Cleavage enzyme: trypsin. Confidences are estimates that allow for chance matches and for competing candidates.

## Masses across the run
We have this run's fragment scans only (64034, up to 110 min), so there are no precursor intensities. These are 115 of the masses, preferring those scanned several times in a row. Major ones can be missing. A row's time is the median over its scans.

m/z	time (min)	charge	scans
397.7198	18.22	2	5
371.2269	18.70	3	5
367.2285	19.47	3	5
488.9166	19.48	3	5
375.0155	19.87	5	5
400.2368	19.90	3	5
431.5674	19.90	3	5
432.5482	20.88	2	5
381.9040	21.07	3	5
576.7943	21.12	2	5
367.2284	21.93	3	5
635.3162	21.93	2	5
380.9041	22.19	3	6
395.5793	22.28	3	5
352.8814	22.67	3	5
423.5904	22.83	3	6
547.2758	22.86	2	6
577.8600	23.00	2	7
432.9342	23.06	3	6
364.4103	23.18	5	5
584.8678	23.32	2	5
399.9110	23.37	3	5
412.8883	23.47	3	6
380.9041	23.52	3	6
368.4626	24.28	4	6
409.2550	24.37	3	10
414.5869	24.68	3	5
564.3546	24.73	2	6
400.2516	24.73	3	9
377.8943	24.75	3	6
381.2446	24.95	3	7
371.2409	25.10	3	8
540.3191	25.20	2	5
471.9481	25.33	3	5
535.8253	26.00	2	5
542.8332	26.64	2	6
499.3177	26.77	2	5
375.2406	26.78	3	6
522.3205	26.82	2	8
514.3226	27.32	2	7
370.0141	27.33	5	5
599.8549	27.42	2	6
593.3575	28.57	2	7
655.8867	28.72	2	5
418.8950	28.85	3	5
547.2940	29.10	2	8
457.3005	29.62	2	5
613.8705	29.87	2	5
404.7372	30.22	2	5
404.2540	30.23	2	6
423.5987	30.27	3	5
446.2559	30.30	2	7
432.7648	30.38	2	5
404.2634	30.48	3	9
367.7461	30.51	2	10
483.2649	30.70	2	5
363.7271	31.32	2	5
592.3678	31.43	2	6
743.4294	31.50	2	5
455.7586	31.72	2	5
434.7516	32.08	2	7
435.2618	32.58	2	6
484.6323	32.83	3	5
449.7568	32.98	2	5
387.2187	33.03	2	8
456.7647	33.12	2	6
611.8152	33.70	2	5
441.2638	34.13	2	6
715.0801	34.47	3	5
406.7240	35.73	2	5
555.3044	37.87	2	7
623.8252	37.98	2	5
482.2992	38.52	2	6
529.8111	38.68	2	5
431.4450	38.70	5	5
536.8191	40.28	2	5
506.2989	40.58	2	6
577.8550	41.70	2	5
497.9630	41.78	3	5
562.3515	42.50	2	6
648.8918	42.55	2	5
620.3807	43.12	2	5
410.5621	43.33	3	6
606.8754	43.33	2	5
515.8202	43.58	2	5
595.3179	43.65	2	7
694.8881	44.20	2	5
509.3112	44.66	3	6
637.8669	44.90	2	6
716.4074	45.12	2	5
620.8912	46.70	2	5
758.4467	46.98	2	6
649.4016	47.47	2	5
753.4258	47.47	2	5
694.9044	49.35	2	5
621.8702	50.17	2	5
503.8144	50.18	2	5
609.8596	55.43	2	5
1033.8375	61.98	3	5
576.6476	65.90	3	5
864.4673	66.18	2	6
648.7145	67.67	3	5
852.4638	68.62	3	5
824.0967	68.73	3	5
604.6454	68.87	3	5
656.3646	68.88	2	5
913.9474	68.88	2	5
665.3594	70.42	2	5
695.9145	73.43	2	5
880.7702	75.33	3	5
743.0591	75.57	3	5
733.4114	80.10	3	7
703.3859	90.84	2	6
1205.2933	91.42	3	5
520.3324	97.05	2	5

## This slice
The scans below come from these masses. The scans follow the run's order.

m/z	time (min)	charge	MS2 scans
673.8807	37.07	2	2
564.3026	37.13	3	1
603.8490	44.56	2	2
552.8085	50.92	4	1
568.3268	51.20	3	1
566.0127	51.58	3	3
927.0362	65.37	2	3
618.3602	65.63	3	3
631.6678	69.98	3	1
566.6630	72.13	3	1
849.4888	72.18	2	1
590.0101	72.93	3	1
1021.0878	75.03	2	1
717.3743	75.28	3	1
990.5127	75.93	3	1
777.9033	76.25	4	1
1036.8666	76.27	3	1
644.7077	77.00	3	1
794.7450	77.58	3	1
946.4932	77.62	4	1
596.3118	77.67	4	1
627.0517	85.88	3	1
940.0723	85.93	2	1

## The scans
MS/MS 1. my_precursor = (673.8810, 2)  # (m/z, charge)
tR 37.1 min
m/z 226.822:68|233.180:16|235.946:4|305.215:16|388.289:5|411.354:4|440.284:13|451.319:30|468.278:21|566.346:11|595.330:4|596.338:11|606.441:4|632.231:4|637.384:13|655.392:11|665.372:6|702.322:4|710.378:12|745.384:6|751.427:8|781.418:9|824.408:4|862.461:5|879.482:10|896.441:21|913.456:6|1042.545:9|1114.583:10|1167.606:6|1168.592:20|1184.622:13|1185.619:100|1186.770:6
Likeliest peptide: [+304.2071]-YQGGADK[+304.2071]
Confidence in the match: low
Lower-ranked matches: [+304.2071]-YQGGDAK[+304.2071], very low
The peaks leave doubt about the order of one residue pair.
Assignments (first sequence):
y1: 451.319
b1: 468.278
b6: 896.441
whole tag: 305.215
y3: 637.384
a1: 440.284
b4: 710.378
b2: 596.338
y2: 566.346
y6: 879.482
b5: 781.418
y5: 751.427
p-NH3(2+): 665.372
y6-NH3: 862.461

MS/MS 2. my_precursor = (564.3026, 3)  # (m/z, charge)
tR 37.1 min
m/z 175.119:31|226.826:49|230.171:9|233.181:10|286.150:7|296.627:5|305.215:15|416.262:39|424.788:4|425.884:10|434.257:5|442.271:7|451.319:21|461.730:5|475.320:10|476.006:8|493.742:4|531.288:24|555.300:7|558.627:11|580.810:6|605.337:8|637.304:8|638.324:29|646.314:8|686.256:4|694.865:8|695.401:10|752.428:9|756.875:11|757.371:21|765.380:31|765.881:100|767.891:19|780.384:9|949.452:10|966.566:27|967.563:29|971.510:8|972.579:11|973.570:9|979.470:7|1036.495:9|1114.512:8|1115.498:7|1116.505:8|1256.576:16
Likeliest peptide: [+304.2071]-LGYGGHRDDLQR
Confidence in the match: high
Assignments:
y3: 416.262
y1: 175.119
b9(2+): 638.324
y4: 531.288
y11-NH3: 1256.576
whole tag: 305.215
p-NH3(3+): 558.627
b2: 475.320
b4: 695.401
y9-NH3: 1036.495
b5: 752.428
b10(2+): 694.865
y11(2+): 637.304
y5: 646.314
y8-NH3: 979.470
y2-NH3: 286.150
b8(2+): 580.810
y7-NH3(2+): 461.730

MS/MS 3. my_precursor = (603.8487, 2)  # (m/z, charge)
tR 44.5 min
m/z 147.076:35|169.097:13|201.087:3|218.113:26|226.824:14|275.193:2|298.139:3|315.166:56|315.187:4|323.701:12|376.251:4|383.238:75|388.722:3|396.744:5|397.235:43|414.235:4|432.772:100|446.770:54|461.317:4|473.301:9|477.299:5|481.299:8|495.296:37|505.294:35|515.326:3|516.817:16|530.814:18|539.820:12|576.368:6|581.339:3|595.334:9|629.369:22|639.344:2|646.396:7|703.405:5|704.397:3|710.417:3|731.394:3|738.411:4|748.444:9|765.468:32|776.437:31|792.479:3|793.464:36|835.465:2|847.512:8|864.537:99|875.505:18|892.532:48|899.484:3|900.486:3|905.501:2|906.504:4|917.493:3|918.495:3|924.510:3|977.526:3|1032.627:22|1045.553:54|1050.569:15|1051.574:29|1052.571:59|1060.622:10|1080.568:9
Likeliest peptide: [+304.2071]-RANFVPAQ
Confidence in the match: high
Assignments:
a5: 864.537
y3: 315.166
b5(2+): 446.770
b5: 892.532
b4(2+): 397.235
b6(2+): 495.296
b4: 793.464
y1: 147.076
a4: 765.468
b4-NH3: 776.437
y2: 218.113
b3-NH3: 629.369
a7: 1032.627
b5-NH3: 875.505
b7(2+): 530.814
internal-PA: 169.097
b7: 1060.622
p-NH3(2+): 595.334
b3: 646.396
y4: 414.235
b1: 461.317
b4-NH3(2+): 388.722
b2-NH3: 515.326
y3-NH3: 298.139
y2-NH3: 201.087

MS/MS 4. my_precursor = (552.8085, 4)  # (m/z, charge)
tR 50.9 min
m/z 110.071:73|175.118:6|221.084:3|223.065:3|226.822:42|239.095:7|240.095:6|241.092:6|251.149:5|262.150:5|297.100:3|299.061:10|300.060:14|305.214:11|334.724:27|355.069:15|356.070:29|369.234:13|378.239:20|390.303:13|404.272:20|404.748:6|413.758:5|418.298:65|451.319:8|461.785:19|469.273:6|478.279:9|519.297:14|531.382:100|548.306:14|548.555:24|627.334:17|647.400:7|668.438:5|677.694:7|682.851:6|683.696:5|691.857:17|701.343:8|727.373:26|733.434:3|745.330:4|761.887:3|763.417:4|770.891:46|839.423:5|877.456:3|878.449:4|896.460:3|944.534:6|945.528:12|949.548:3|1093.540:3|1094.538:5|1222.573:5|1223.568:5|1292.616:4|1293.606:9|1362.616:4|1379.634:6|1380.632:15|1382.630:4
Likeliest peptide: [+304.2071]-ILHSAETDDDLK[+304.2071]SR
Confidence in the match: high
Assignments:
b2: 531.382
Imm-H: 110.071
b1: 418.298
y11(2+): 770.891
b3(2+): 334.724
y10(2+): 727.373
p-NH3(4+): 548.555
y4(2+): 404.272
b4(2+): 378.239
y5(2+): 461.785
y8(2+): 627.334
y9(2+): 691.857
y6(2+): 519.297
p-H2O(4+): 548.306
a1: 390.303
b4-H2O(2+): 369.234
whole tag: 305.214
b6(2+): 478.279
b10(2+): 701.343
y9-H2O(2+): 682.851
y1: 175.118
b6-H2O(2+): 469.273
y12(2+): 839.423
b3: 668.438
b5(2+): 413.758
y2: 262.150
internal-LH: 251.149
y11-H2O(2+): 761.887

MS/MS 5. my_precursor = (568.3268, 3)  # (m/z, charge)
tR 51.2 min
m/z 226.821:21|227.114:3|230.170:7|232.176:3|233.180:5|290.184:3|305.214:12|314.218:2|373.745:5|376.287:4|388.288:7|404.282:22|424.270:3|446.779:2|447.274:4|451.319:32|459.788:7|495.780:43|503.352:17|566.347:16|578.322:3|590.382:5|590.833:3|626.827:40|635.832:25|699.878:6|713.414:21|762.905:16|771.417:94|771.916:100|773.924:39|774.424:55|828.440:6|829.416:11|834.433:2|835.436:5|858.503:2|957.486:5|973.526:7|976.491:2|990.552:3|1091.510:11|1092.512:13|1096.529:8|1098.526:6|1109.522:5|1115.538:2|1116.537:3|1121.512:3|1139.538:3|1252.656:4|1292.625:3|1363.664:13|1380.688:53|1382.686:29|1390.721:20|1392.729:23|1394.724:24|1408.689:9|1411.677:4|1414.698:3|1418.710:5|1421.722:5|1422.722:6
Likeliest peptide: [+304.2071]-VVSREDFDK[+304.2071]
Confidence in the match: high
Assignments:
b6(2+): 495.780
b8(2+): 626.827
y1: 451.319
b1: 404.282
y3: 713.414
b2: 503.352
y2: 566.347
whole tag: 305.214
b6-NH3: 973.526
y4: 828.440
b4(2+): 373.745
y5: 957.486
b3: 590.382
b8: 1252.656
a1: 376.287
b6: 990.552
b5-NH3: 858.503

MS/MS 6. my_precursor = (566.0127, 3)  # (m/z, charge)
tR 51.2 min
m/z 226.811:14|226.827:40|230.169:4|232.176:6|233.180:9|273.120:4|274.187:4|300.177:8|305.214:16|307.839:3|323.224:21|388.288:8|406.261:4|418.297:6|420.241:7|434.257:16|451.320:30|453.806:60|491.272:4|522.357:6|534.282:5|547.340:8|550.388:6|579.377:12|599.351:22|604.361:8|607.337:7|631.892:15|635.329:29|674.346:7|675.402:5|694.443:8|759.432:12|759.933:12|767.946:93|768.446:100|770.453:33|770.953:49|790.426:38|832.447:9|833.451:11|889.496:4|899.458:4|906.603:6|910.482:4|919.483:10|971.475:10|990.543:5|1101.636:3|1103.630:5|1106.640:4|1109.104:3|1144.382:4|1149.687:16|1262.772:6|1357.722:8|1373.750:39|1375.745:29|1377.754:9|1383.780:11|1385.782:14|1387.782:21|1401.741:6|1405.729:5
Likeliest peptide: [+304.2071]-EIGADVTVK[+304.2071]R
Confidence in the match: high
Assignments:
y5(2+): 453.806
b5: 790.426
b1: 434.257
y8: 1149.687
whole tag: 305.214
y9(2+): 631.892
b2: 547.340
b3: 604.361
y9: 1262.772
y5: 906.603
b4: 675.402
b7: 990.543
a1: 406.261
b6: 889.496

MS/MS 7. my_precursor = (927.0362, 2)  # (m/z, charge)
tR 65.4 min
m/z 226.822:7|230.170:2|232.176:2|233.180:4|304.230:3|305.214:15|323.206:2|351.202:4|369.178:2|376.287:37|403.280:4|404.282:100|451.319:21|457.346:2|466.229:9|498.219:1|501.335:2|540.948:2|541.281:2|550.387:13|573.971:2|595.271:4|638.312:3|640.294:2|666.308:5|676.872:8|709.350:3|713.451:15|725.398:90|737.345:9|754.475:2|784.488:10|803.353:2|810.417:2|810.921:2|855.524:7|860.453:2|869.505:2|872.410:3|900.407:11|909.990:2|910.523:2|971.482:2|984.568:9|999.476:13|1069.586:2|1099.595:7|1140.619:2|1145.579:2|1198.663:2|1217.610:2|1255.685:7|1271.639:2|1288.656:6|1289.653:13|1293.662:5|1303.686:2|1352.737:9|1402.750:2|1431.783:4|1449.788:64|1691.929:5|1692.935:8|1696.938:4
Likeliest peptide: [+304.2071]-VPPGVDEAAYVK[+304.2071]
Confidence in the match: high
Assignments:
b1: 404.282
y11(2+): 725.398
y11: 1449.788
a1: 376.287
y1: 451.319
whole tag: 305.214
y3: 713.451
y2: 550.387
y4: 784.488
y10: 1352.737
y6: 984.568
internal-PPGVD: 466.229
y10(2+): 676.872
y5: 855.524
y7: 1099.595
y9: 1255.685
internal-PPGV: 351.202
internal-PPGVDE: 595.271
y11-H2O: 1431.783
b9: 1140.619
internal-PGVD: 369.178
b5: 754.475
b2: 501.335
y8: 1198.663
b10: 1303.686
b11: 1402.750
b6: 869.505
b8: 1069.586
internal-PGVDE: 498.219

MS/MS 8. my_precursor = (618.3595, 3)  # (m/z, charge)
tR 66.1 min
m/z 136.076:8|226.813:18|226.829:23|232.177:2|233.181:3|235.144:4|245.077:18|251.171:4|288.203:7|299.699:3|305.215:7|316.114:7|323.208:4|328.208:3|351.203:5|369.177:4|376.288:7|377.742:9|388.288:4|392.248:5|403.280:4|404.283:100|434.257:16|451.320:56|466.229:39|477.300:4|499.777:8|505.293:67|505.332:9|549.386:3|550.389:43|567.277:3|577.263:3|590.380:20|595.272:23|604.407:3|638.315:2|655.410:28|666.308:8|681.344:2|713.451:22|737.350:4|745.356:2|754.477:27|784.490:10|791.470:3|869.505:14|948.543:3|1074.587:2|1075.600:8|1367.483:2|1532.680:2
The same neutral mass as scan 7, at another charge. The peaks in common include that scan's b1, b5, b6, y1, y2, y3 and y4.
Likeliest peptide: [+304.2071]-VPPGVDEAAYVK[+304.2071]
Confidence in the match: high
Assignments:
b1: 404.283
y1: 451.320
y2: 550.389
internal-PPGVD: 466.229
b4: 655.410
b5: 754.477
internal-PPGVDE: 595.272
y3: 713.451
internal-DE: 245.077
b6: 869.505
y4: 784.490
Imm-Y: 136.076
a1: 376.288
internal-DEA: 316.114
whole tag: 305.215
internal-PPGV: 351.203
internal-PGVD: 369.177

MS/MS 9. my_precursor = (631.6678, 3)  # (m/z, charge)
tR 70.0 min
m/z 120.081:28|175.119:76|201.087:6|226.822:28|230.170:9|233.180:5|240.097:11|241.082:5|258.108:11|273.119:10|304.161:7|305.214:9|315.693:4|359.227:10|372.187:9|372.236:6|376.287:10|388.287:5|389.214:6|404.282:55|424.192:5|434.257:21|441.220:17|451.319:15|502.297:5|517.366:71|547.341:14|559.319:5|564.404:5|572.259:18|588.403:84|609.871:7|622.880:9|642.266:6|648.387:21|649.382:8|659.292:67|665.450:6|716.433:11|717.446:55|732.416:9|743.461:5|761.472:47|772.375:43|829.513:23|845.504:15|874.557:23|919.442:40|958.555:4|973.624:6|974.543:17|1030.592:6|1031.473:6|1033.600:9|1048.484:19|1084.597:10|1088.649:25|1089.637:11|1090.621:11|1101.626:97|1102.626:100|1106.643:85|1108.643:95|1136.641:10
Likeliest peptide: [+304.2071]-VLAEQEFLSMHER
Confidence in the match: high
Assignments:
b3: 588.403
y1: 175.119
b2: 517.366
y5: 659.292
b1: 404.282
b4: 717.446
y6: 772.375
y7: 919.442
Imm-F: 120.081
y8: 1048.484
y4: 572.259
b6: 974.543
y3: 441.220
b5: 845.504
internal-EQ-H2O: 240.097
internal-EQ: 258.108
a1: 376.287
whole tag: 305.214
y2: 304.161
internal-AE: 201.087
y5-NH3: 642.266
y3-NH3: 424.192

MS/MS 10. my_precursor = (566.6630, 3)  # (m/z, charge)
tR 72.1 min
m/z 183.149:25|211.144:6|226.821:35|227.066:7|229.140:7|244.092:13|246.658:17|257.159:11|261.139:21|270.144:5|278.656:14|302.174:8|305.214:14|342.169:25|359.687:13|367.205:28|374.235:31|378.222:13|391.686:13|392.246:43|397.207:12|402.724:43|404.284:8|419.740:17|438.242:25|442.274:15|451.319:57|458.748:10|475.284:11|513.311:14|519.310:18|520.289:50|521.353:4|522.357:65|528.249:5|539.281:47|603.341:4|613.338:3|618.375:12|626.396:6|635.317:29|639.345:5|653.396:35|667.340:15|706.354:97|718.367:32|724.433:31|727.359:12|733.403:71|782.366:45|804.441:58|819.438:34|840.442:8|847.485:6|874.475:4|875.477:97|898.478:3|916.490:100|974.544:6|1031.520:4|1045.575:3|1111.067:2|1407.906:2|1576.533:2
Likeliest peptide: [+304.2071]-VDVDAAVAMAK[+304.2071]
Confidence in the match: high
Assignments:
b6: 875.477
b4: 733.403
y2: 522.357
b5: 804.441
y1: 451.319
y3: 653.396
y4: 724.433
b2: 519.310
whole tag: 305.214
b3: 618.375
b1: 404.284
a6: 847.485
b7: 974.544
y10-NH3(2+): 639.345
b8: 1045.575
Looks chimeric with: [+304.2071]-SM[+15.9949]QDPIADMLTR, charge 3, m/z 566.62; its peaks: y4 520.289, b2 539.281, y5 635.317, b3 667.340, y6 706.354, b4 782.366, y7 819.438, y8 916.490, y9 1031.520

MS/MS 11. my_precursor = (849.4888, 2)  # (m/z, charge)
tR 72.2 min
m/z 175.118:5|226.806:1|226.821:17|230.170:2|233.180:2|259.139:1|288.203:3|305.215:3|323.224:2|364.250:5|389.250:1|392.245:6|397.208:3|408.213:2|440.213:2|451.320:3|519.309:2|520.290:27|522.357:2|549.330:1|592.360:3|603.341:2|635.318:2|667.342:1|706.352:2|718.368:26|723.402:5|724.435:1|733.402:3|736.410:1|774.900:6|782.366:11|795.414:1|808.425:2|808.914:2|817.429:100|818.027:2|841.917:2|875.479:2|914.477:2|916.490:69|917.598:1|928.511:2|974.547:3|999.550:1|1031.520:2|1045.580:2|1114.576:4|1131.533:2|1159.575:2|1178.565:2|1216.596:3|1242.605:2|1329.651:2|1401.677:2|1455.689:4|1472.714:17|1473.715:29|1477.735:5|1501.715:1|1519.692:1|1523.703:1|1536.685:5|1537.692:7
The same neutral mass as scan 10, at another charge and at about the same time. Shared peaks include scan 10's b2, b4, b6, b7, b8, y1, y2 and y4.
Likeliest peptide: [+304.2071]-VDVDAAVAMAK[+304.2071]
Confidence in the match: fairly high
Assignments:
b4: 733.402
y1: 451.320
b7: 974.547
whole tag: 305.215
b6: 875.479
b8: 1045.580
b2: 519.309
y2: 522.357
y4: 724.435
Looks chimeric with: [+304.2071]-SM[+15.9949]QDPIADMLTR, charge 2, m/z 849.43; its peaks: y1 175.118, y3 389.250, y4 520.290, y5 635.318, b3 667.342, y6 706.352, b4 782.366, y8 916.490, y9 1031.520, y10 1159.575, b8 1178.565

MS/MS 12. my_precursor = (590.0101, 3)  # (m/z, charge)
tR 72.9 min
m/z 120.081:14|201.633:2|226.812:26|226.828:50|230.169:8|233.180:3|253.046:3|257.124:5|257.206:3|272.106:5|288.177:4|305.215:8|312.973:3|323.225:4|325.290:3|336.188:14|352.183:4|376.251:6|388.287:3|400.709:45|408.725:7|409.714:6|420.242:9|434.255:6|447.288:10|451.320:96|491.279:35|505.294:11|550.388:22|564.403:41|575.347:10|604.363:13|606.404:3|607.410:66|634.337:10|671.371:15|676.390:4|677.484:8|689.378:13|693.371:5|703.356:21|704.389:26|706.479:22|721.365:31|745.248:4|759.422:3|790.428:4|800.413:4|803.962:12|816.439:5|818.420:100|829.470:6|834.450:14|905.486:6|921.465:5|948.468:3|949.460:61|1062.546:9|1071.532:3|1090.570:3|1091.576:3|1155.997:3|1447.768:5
Likeliest peptide: [+304.2071]-DAPTEMLVGVK[+304.2071]
Confidence in the match: high
Assignments:
b5: 818.420
y1: 451.320
y3: 607.410
b6: 949.460
b2: 491.279
y4: 706.479
y2: 550.388
b4-H2O: 671.371
b4: 689.378
b1: 420.242
b7: 1062.546
whole tag: 305.215
a6: 921.465
a5: 790.428
b5-H2O: 800.413
Looks chimeric with: [+304.2071]-EAESIAGQLIK[+304.2071], charge 3, m/z 589.69; its peaks: b2 505.294, y2 564.403, b3 634.337, y3 677.484, b4 721.365, b5 834.450, b6 905.486, b8 1090.570

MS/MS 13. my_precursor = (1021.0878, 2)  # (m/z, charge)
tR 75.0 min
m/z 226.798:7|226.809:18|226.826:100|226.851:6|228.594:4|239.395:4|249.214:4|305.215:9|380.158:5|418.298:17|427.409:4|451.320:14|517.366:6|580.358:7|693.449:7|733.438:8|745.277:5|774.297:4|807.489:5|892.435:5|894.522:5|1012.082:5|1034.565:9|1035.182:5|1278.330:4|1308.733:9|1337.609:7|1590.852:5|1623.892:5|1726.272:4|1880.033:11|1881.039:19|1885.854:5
Likeliest peptide: [+304.2071]-IVTDTAELSNLEK[+304.2071]
Confidence in the match: high
Assignments:
b1: 418.298
y1: 451.320
whole tag: 305.215
y9: 1308.733
b7: 1034.565
b4: 733.438
y2: 580.358
y3: 693.449
b2: 517.366
b12: 1590.852
y4: 807.489
p-H2O(2+): 1012.082
y5: 894.522

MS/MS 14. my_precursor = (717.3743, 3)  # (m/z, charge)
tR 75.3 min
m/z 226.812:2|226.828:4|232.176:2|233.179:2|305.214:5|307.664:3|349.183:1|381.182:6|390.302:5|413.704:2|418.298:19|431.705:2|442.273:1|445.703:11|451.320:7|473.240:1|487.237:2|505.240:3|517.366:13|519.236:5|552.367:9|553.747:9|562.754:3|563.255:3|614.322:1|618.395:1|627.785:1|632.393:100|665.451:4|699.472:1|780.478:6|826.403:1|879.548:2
Likeliest peptide: [+304.2071]-HDGM[+15.9949]EFSFVDLTK[+304.2071]
Confidence in the match: high
Assignments:
b5(2+): 445.703
b7-H2O(2+): 553.747
y2: 552.367
y1: 451.320
b4(2+): 381.182
y4: 780.478
b6(2+): 519.236
whole tag: 305.214
y3: 665.451
b3(2+): 307.664
b7(2+) isotope: 563.255
b7(2+): 562.754
y5: 879.548
b1: 442.273
b3: 614.322
b5-CH4SO: 826.403

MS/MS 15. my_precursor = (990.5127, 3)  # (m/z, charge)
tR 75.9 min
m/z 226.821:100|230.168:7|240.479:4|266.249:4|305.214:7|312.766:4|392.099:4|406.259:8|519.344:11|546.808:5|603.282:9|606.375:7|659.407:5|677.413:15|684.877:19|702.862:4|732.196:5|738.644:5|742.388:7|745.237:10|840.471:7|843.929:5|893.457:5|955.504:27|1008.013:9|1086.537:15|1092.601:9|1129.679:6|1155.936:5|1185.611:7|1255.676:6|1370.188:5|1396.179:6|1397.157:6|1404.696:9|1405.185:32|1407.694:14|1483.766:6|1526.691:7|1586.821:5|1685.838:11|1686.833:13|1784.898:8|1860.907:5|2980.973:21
Likeliest peptide: [+304.2071]-TISAYDMVVSDDIYGK[+304.2071]EQNGR
Confidence in the match: high
Assignments:
b6: 955.504
y9(2+): 684.877
b4: 677.413
b7: 1086.537
y12 isotope: 1686.833
b2: 519.344
y12: 1685.838
y5: 603.282
y7: 1092.601
y15(2+): 1008.013
b1: 406.259
y13: 1784.898
y10(2+): 742.388
b8: 1185.611
b5: 840.471
b3: 606.375
whole tag: 305.214
y8: 1255.676
y10: 1483.766
b4-H2O: 659.407
y7(2+): 546.808

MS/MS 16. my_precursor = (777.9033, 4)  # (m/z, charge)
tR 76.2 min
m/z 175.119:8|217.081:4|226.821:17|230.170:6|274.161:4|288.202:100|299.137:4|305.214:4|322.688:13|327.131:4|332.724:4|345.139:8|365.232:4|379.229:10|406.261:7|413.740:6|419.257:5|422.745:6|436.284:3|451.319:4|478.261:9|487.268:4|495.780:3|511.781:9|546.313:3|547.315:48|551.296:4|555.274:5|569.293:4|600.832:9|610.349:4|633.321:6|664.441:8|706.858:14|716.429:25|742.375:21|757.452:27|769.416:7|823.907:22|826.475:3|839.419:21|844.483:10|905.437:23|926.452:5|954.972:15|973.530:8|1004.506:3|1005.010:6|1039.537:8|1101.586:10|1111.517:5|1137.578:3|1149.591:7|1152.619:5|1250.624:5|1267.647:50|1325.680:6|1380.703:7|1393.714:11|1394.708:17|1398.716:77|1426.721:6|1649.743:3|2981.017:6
Likeliest peptide: [+304.2071]-NQPLSEQVVYYAFQDNEDGK[+304.2071]R
Confidence in the match: high
Assignments:
b2: 547.315
b4: 757.452
y12(2+): 905.437
y11(2+): 823.907
y10(2+): 742.375
y9-H2O: 1394.708
y13(2+): 954.972
y9(2+): 706.858
b7: 1101.586
b5: 844.483
y6(2+): 511.781
internal-SEQ: 345.139
b6: 973.530
y3: 664.441
y1: 175.119
y14(2+) isotope: 1005.010
y8(2+): 633.321
internal-PLSEQ: 555.274
b1: 419.257
y3(2+): 332.724
internal-SEQ-H2O: 327.131
y7(2+): 569.293
whole tag: 305.214
y14(2+): 1004.506
b5-H2O: 826.475
y7: 1137.578
Looks chimeric with: [+304.2071]-TGFNDSLLDIR, charge 2, m/z 777.93; its peaks: y2 288.202, b3 610.349, y6 716.429, b5 839.419, b6 926.452, b7 1039.537, y10 1149.591, b8 1152.619, b9 1267.647

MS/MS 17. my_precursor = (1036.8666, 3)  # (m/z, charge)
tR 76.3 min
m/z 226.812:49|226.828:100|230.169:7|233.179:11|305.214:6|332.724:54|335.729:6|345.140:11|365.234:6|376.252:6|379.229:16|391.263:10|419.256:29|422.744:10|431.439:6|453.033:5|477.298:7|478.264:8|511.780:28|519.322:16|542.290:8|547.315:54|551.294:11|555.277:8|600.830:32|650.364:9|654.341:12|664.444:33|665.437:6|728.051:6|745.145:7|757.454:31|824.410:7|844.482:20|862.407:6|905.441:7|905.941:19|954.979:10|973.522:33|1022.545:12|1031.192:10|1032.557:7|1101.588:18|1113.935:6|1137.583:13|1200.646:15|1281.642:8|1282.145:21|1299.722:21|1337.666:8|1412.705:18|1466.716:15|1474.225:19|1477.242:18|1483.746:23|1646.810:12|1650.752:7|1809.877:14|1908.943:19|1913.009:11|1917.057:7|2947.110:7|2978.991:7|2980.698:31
Same neutral mass as scan 16, in a different charge state and at about the same time. Recurring here: scan 16's b6, b7, y3, y3(2+), y6(2+), y7, y12(2+) and y13(2+).
Likeliest peptide: [+304.2071]-NQPLSEQVVYYAFQDNEDGK[+304.2071]R
Confidence in the match: high
Assignments:
b2: 547.315
y3(2+): 332.724
y3: 664.444
b6: 973.522
b4: 757.454
b1: 419.256
y6(2+): 511.780
y10: 1483.746
y19(2+) isotope: 1282.145
b9: 1299.722
b5: 844.482
y13: 1908.943
y9: 1412.705
b7: 1101.588
a2: 519.322
b8: 1200.646
y10-NH3: 1466.716
y12: 1809.877
y7: 1137.583
y6: 1022.545
y11: 1646.810
internal-PLSEQV: 654.341
internal-SEQ: 345.140
p-NH3(3+): 1031.192
a1: 391.263
y13(2+): 954.979
internal-PLSEQ: 555.277
y19(2+): 1281.642
y12(2+): 905.441
whole tag: 305.214

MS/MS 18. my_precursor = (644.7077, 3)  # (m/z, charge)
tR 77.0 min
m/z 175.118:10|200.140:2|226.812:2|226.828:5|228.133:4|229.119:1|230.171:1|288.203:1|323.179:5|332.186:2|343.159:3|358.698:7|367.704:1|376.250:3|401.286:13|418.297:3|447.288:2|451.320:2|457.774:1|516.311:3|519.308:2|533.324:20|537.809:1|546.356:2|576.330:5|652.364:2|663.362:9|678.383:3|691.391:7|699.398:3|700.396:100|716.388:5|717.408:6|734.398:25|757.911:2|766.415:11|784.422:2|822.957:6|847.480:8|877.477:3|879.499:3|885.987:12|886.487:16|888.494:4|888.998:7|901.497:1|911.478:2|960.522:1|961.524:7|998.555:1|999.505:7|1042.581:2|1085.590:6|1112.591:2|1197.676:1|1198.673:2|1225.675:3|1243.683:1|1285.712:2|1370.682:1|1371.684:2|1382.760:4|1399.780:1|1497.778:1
Likeliest peptide: [+304.2071]-IDPSISTIREDLIR
Confidence in the match: high
Assignments:
y12(2+): 700.396
b2: 533.324
y3: 401.286
b11(2+): 766.415
y1: 175.118
y12-H2O(2+): 691.391
b12(2+): 822.957
y9-NH3: 1085.590
b4: 717.408
y5(2+): 323.179
y12-NH3: 1382.760
b4-H2O: 699.398
b13(2+): 879.499
b1: 418.297
y4: 516.311
y13(2+): 757.911
y6-NH3: 784.422
y11-NH3: 1285.712
y10-NH3: 1198.673
y8-NH3: 998.555
y2: 288.203
internal-DL: 229.119
y12: 1399.780
y7(2+): 457.774
y13-NH3: 1497.778

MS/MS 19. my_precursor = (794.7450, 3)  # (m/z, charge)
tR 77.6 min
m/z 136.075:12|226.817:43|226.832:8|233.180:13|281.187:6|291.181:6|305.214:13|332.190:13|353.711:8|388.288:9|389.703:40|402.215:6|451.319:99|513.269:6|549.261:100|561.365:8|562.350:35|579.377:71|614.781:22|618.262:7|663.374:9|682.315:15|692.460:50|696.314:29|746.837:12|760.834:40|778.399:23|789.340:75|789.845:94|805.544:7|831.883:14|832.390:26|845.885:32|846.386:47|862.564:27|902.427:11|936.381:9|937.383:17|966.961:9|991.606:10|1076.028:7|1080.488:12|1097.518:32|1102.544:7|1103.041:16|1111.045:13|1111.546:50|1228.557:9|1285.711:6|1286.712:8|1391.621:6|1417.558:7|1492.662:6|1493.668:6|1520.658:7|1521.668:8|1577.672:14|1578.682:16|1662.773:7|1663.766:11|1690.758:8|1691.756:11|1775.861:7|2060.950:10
Likeliest peptide: [+304.2071]-SRDDFGDMYEGLLQK[+304.2071]
Confidence in the match: high
Assignments:
b7(2+): 549.261
y1: 451.319
b11(2+) isotope: 789.845
b11(2+): 789.340
y2: 579.377
y3: 692.460
b12(2+) isotope: 846.386
b10(2+): 760.834
b4(2+): 389.703
y2-NH3: 562.350
b7: 1097.518
b12(2+): 845.885
b9(2+): 696.314
y5: 862.564
b4: 778.399
b8(2+): 614.781
b11 isotope: 1578.682
b11: 1577.672
b3(2+): 332.190
whole tag: 305.214
Imm-Y: 136.075
b7-NH3: 1080.488
b12 isotope: 1691.756
a12 isotope: 1663.766
b13(2+): 902.427
y6: 991.606
b8: 1228.557
b3: 663.374
y2-H2O: 561.365
y8 isotope: 1286.712
b12: 1690.758
b10 isotope: 1521.668
a12: 1662.773
b10: 1520.658
y4: 805.544
a10 isotope: 1493.668
y8: 1285.711
a10: 1492.662
b9: 1391.621

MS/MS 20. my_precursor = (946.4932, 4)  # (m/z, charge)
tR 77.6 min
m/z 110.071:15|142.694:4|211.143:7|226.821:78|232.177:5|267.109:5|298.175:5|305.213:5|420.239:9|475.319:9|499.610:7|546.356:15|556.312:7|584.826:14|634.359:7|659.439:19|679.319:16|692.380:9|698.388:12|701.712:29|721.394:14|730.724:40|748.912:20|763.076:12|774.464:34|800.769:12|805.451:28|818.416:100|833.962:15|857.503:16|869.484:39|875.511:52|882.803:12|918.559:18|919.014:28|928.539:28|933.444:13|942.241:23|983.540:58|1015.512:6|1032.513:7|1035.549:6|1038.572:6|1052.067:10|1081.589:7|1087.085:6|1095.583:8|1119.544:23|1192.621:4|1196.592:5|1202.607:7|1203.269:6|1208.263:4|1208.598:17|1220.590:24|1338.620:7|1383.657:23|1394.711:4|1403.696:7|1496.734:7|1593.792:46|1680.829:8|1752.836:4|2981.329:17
Likeliest peptide: [+304.2071]-DSGDGK[+304.2071]VQTLGAVEHSPLYTSVDPLQSMSR
Confidence in the match: high
Assignments:
y7: 818.416
b14(2+): 983.540
y14: 1593.792
b16(3+): 730.724
b12(2+): 869.484
b15(3+): 701.712
b13(2+): 919.014
b10(2+): 805.451
y11: 1220.590
y10: 1119.544
p-NH3(4+): 942.241
y12: 1383.657
b9(2+): 748.912
b4: 679.319
b11(2+): 833.962
Imm-H: 110.071
b6(2+): 584.826
y8: 933.444
b18(3+): 800.769
b8(2+): 698.388
b17(3+): 763.076
b15(2+): 1052.067
b1: 420.239
b16(2+): 1095.583
y15: 1680.829
internal-PL: 211.143
y9: 1032.513
b7(2+): 634.359
y13: 1496.734
y26(3+): 1035.549
internal-SPL: 298.175
internal-EH: 267.109
whole tag: 305.213

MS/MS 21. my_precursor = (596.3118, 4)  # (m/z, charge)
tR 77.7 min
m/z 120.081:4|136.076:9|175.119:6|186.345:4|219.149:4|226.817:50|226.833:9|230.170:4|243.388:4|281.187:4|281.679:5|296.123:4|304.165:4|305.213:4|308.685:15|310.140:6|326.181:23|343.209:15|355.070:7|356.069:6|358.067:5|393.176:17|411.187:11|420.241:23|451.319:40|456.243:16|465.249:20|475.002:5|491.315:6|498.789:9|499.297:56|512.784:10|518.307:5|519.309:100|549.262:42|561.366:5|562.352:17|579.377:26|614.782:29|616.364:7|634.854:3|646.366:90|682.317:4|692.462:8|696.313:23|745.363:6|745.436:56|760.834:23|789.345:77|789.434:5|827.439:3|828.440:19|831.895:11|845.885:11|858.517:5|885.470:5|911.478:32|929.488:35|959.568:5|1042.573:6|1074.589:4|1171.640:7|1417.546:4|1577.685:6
The same neutral mass as scan 19, in a different charge state and at about the same time. The peaks in common include that scan's b9(2+), b10(2+), b11, b11(2+), b12(2+), y1, y2 and y3.
Likeliest peptide: [+304.2071]-SRDDFGDMYEGLLQK[+304.2071]
Confidence in the match: high
Assignments:
b11(2+): 789.345
b7(2+): 549.262
y1: 451.319
b8(2+): 614.782
y2: 579.377
b9(2+): 696.313
b10(2+): 760.834
y2-NH3: 562.352
b12(2+): 845.885
Imm-Y: 136.076
y3: 692.462
b11: 1577.685
y2-H2O: 561.366
y2-NH3(2+): 281.679
whole tag: 305.213
Imm-F: 120.081
Looks chimeric with: [+304.2071]-DVPPDTIVFGVPAR, charge 3, m/z 596.34; its peaks: y1 175.119, y3 343.209, y5 499.297, b2 519.309, b3 616.364, y6 646.366, y7 745.436, b5 828.440, y8 858.517, b6 929.488, y9 959.568, b7 1042.573, y10 1074.589, y11 1171.640

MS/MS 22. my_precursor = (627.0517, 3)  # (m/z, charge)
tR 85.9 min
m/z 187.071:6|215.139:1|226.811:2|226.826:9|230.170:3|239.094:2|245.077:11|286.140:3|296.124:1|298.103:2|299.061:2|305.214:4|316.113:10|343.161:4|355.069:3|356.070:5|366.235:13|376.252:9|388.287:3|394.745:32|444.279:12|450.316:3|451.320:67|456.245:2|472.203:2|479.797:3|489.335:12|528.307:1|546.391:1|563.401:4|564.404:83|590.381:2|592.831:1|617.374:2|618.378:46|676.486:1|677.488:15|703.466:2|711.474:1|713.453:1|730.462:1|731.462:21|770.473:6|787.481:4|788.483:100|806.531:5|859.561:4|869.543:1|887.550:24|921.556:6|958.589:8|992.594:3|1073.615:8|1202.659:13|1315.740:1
Likeliest peptide: [+304.2071]-AIELGVADEILK[+304.2071]
Confidence in the match: high
Assignments:
b5: 788.483
y2: 564.404
y1: 451.320
b3: 618.378
b6: 887.550
b4: 731.462
y3: 677.488
b9: 1202.659
b2: 489.335
internal-DE: 245.077
internal-ADE: 316.113
b1: 376.252
b8: 1073.615
b7: 958.589
y5: 921.556
internal-AD: 187.071
b5-H2O: 770.473
y4: 806.531
internal-GVAD: 343.161
whole tag: 305.214
a6: 859.561
internal-VAD: 286.140
y6: 992.594
a3: 590.381
a4: 703.466
internal-ADE-H2O: 298.103
y2-H2O: 546.391
b6-H2O: 869.543
b10: 1315.740
b4-H2O: 713.453

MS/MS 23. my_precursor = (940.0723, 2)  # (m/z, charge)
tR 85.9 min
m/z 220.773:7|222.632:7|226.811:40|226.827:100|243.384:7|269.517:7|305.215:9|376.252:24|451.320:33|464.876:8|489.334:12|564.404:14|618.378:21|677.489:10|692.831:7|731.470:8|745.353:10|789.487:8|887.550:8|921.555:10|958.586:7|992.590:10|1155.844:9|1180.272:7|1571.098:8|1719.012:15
Same neutral mass as scan 22, in a different charge state and at about the same time. Shared peaks include that scan's b4, b6, b7, y1, y2, y3, y5 and y6.
Likeliest peptide: [+304.2071]-AIELGVADEILK[+304.2071]
Confidence in the match: high
Assignments:
y1: 451.320
b1: 376.252
b3: 618.378
y2: 564.404
b2: 489.334
y5: 921.555
y6: 992.590
y3: 677.489
whole tag: 305.215
b6: 887.550
b4: 731.470
b7: 958.586

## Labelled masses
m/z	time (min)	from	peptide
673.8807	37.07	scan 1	[+304.2071]-YQGGADK[+304.2071] (only a guess)
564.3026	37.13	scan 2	[+304.2071]-LGYGGHRDDLQR
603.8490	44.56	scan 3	[+304.2071]-RANFVPAQ
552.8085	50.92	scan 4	[+304.2071]-ILHSAETDDDLK[+304.2071]SR
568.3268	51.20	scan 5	[+304.2071]-VVSREDFDK[+304.2071]
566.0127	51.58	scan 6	[+304.2071]-EIGADVTVK[+304.2071]R
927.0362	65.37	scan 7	[+304.2071]-VPPGVDEAAYVK[+304.2071]
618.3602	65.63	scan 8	[+304.2071]-VPPGVDEAAYVK[+304.2071]
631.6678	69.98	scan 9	[+304.2071]-VLAEQEFLSMHER
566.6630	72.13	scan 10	[+304.2071]-VDVDAAVAMAK[+304.2071]
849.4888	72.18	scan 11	[+304.2071]-VDVDAAVAMAK[+304.2071]
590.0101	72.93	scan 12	[+304.2071]-DAPTEMLVGVK[+304.2071]
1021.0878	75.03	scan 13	[+304.2071]-IVTDTAELSNLEK[+304.2071]
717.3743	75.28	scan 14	[+304.2071]-HDGM[+15.9949]EFSFVDLTK[+304.2071]
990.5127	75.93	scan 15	[+304.2071]-TISAYDMVVSDDIYGK[+304.2071]EQNGR
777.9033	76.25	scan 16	[+304.2071]-NQPLSEQVVYYAFQDNEDGK[+304.2071]R
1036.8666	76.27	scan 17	[+304.2071]-NQPLSEQVVYYAFQDNEDGK[+304.2071]R
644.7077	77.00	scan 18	[+304.2071]-IDPSISTIREDLIR
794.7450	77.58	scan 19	[+304.2071]-SRDDFGDMYEGLLQK[+304.2071]
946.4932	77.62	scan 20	[+304.2071]-DSGDGK[+304.2071]VQTLGAVEHSPLYTSVDPLQSMSR
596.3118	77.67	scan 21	[+304.2071]-SRDDFGDMYEGLLQK[+304.2071]
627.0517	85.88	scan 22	[+304.2071]-AIELGVADEILK[+304.2071]
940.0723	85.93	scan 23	[+304.2071]-AIELGVADEILK[+304.2071]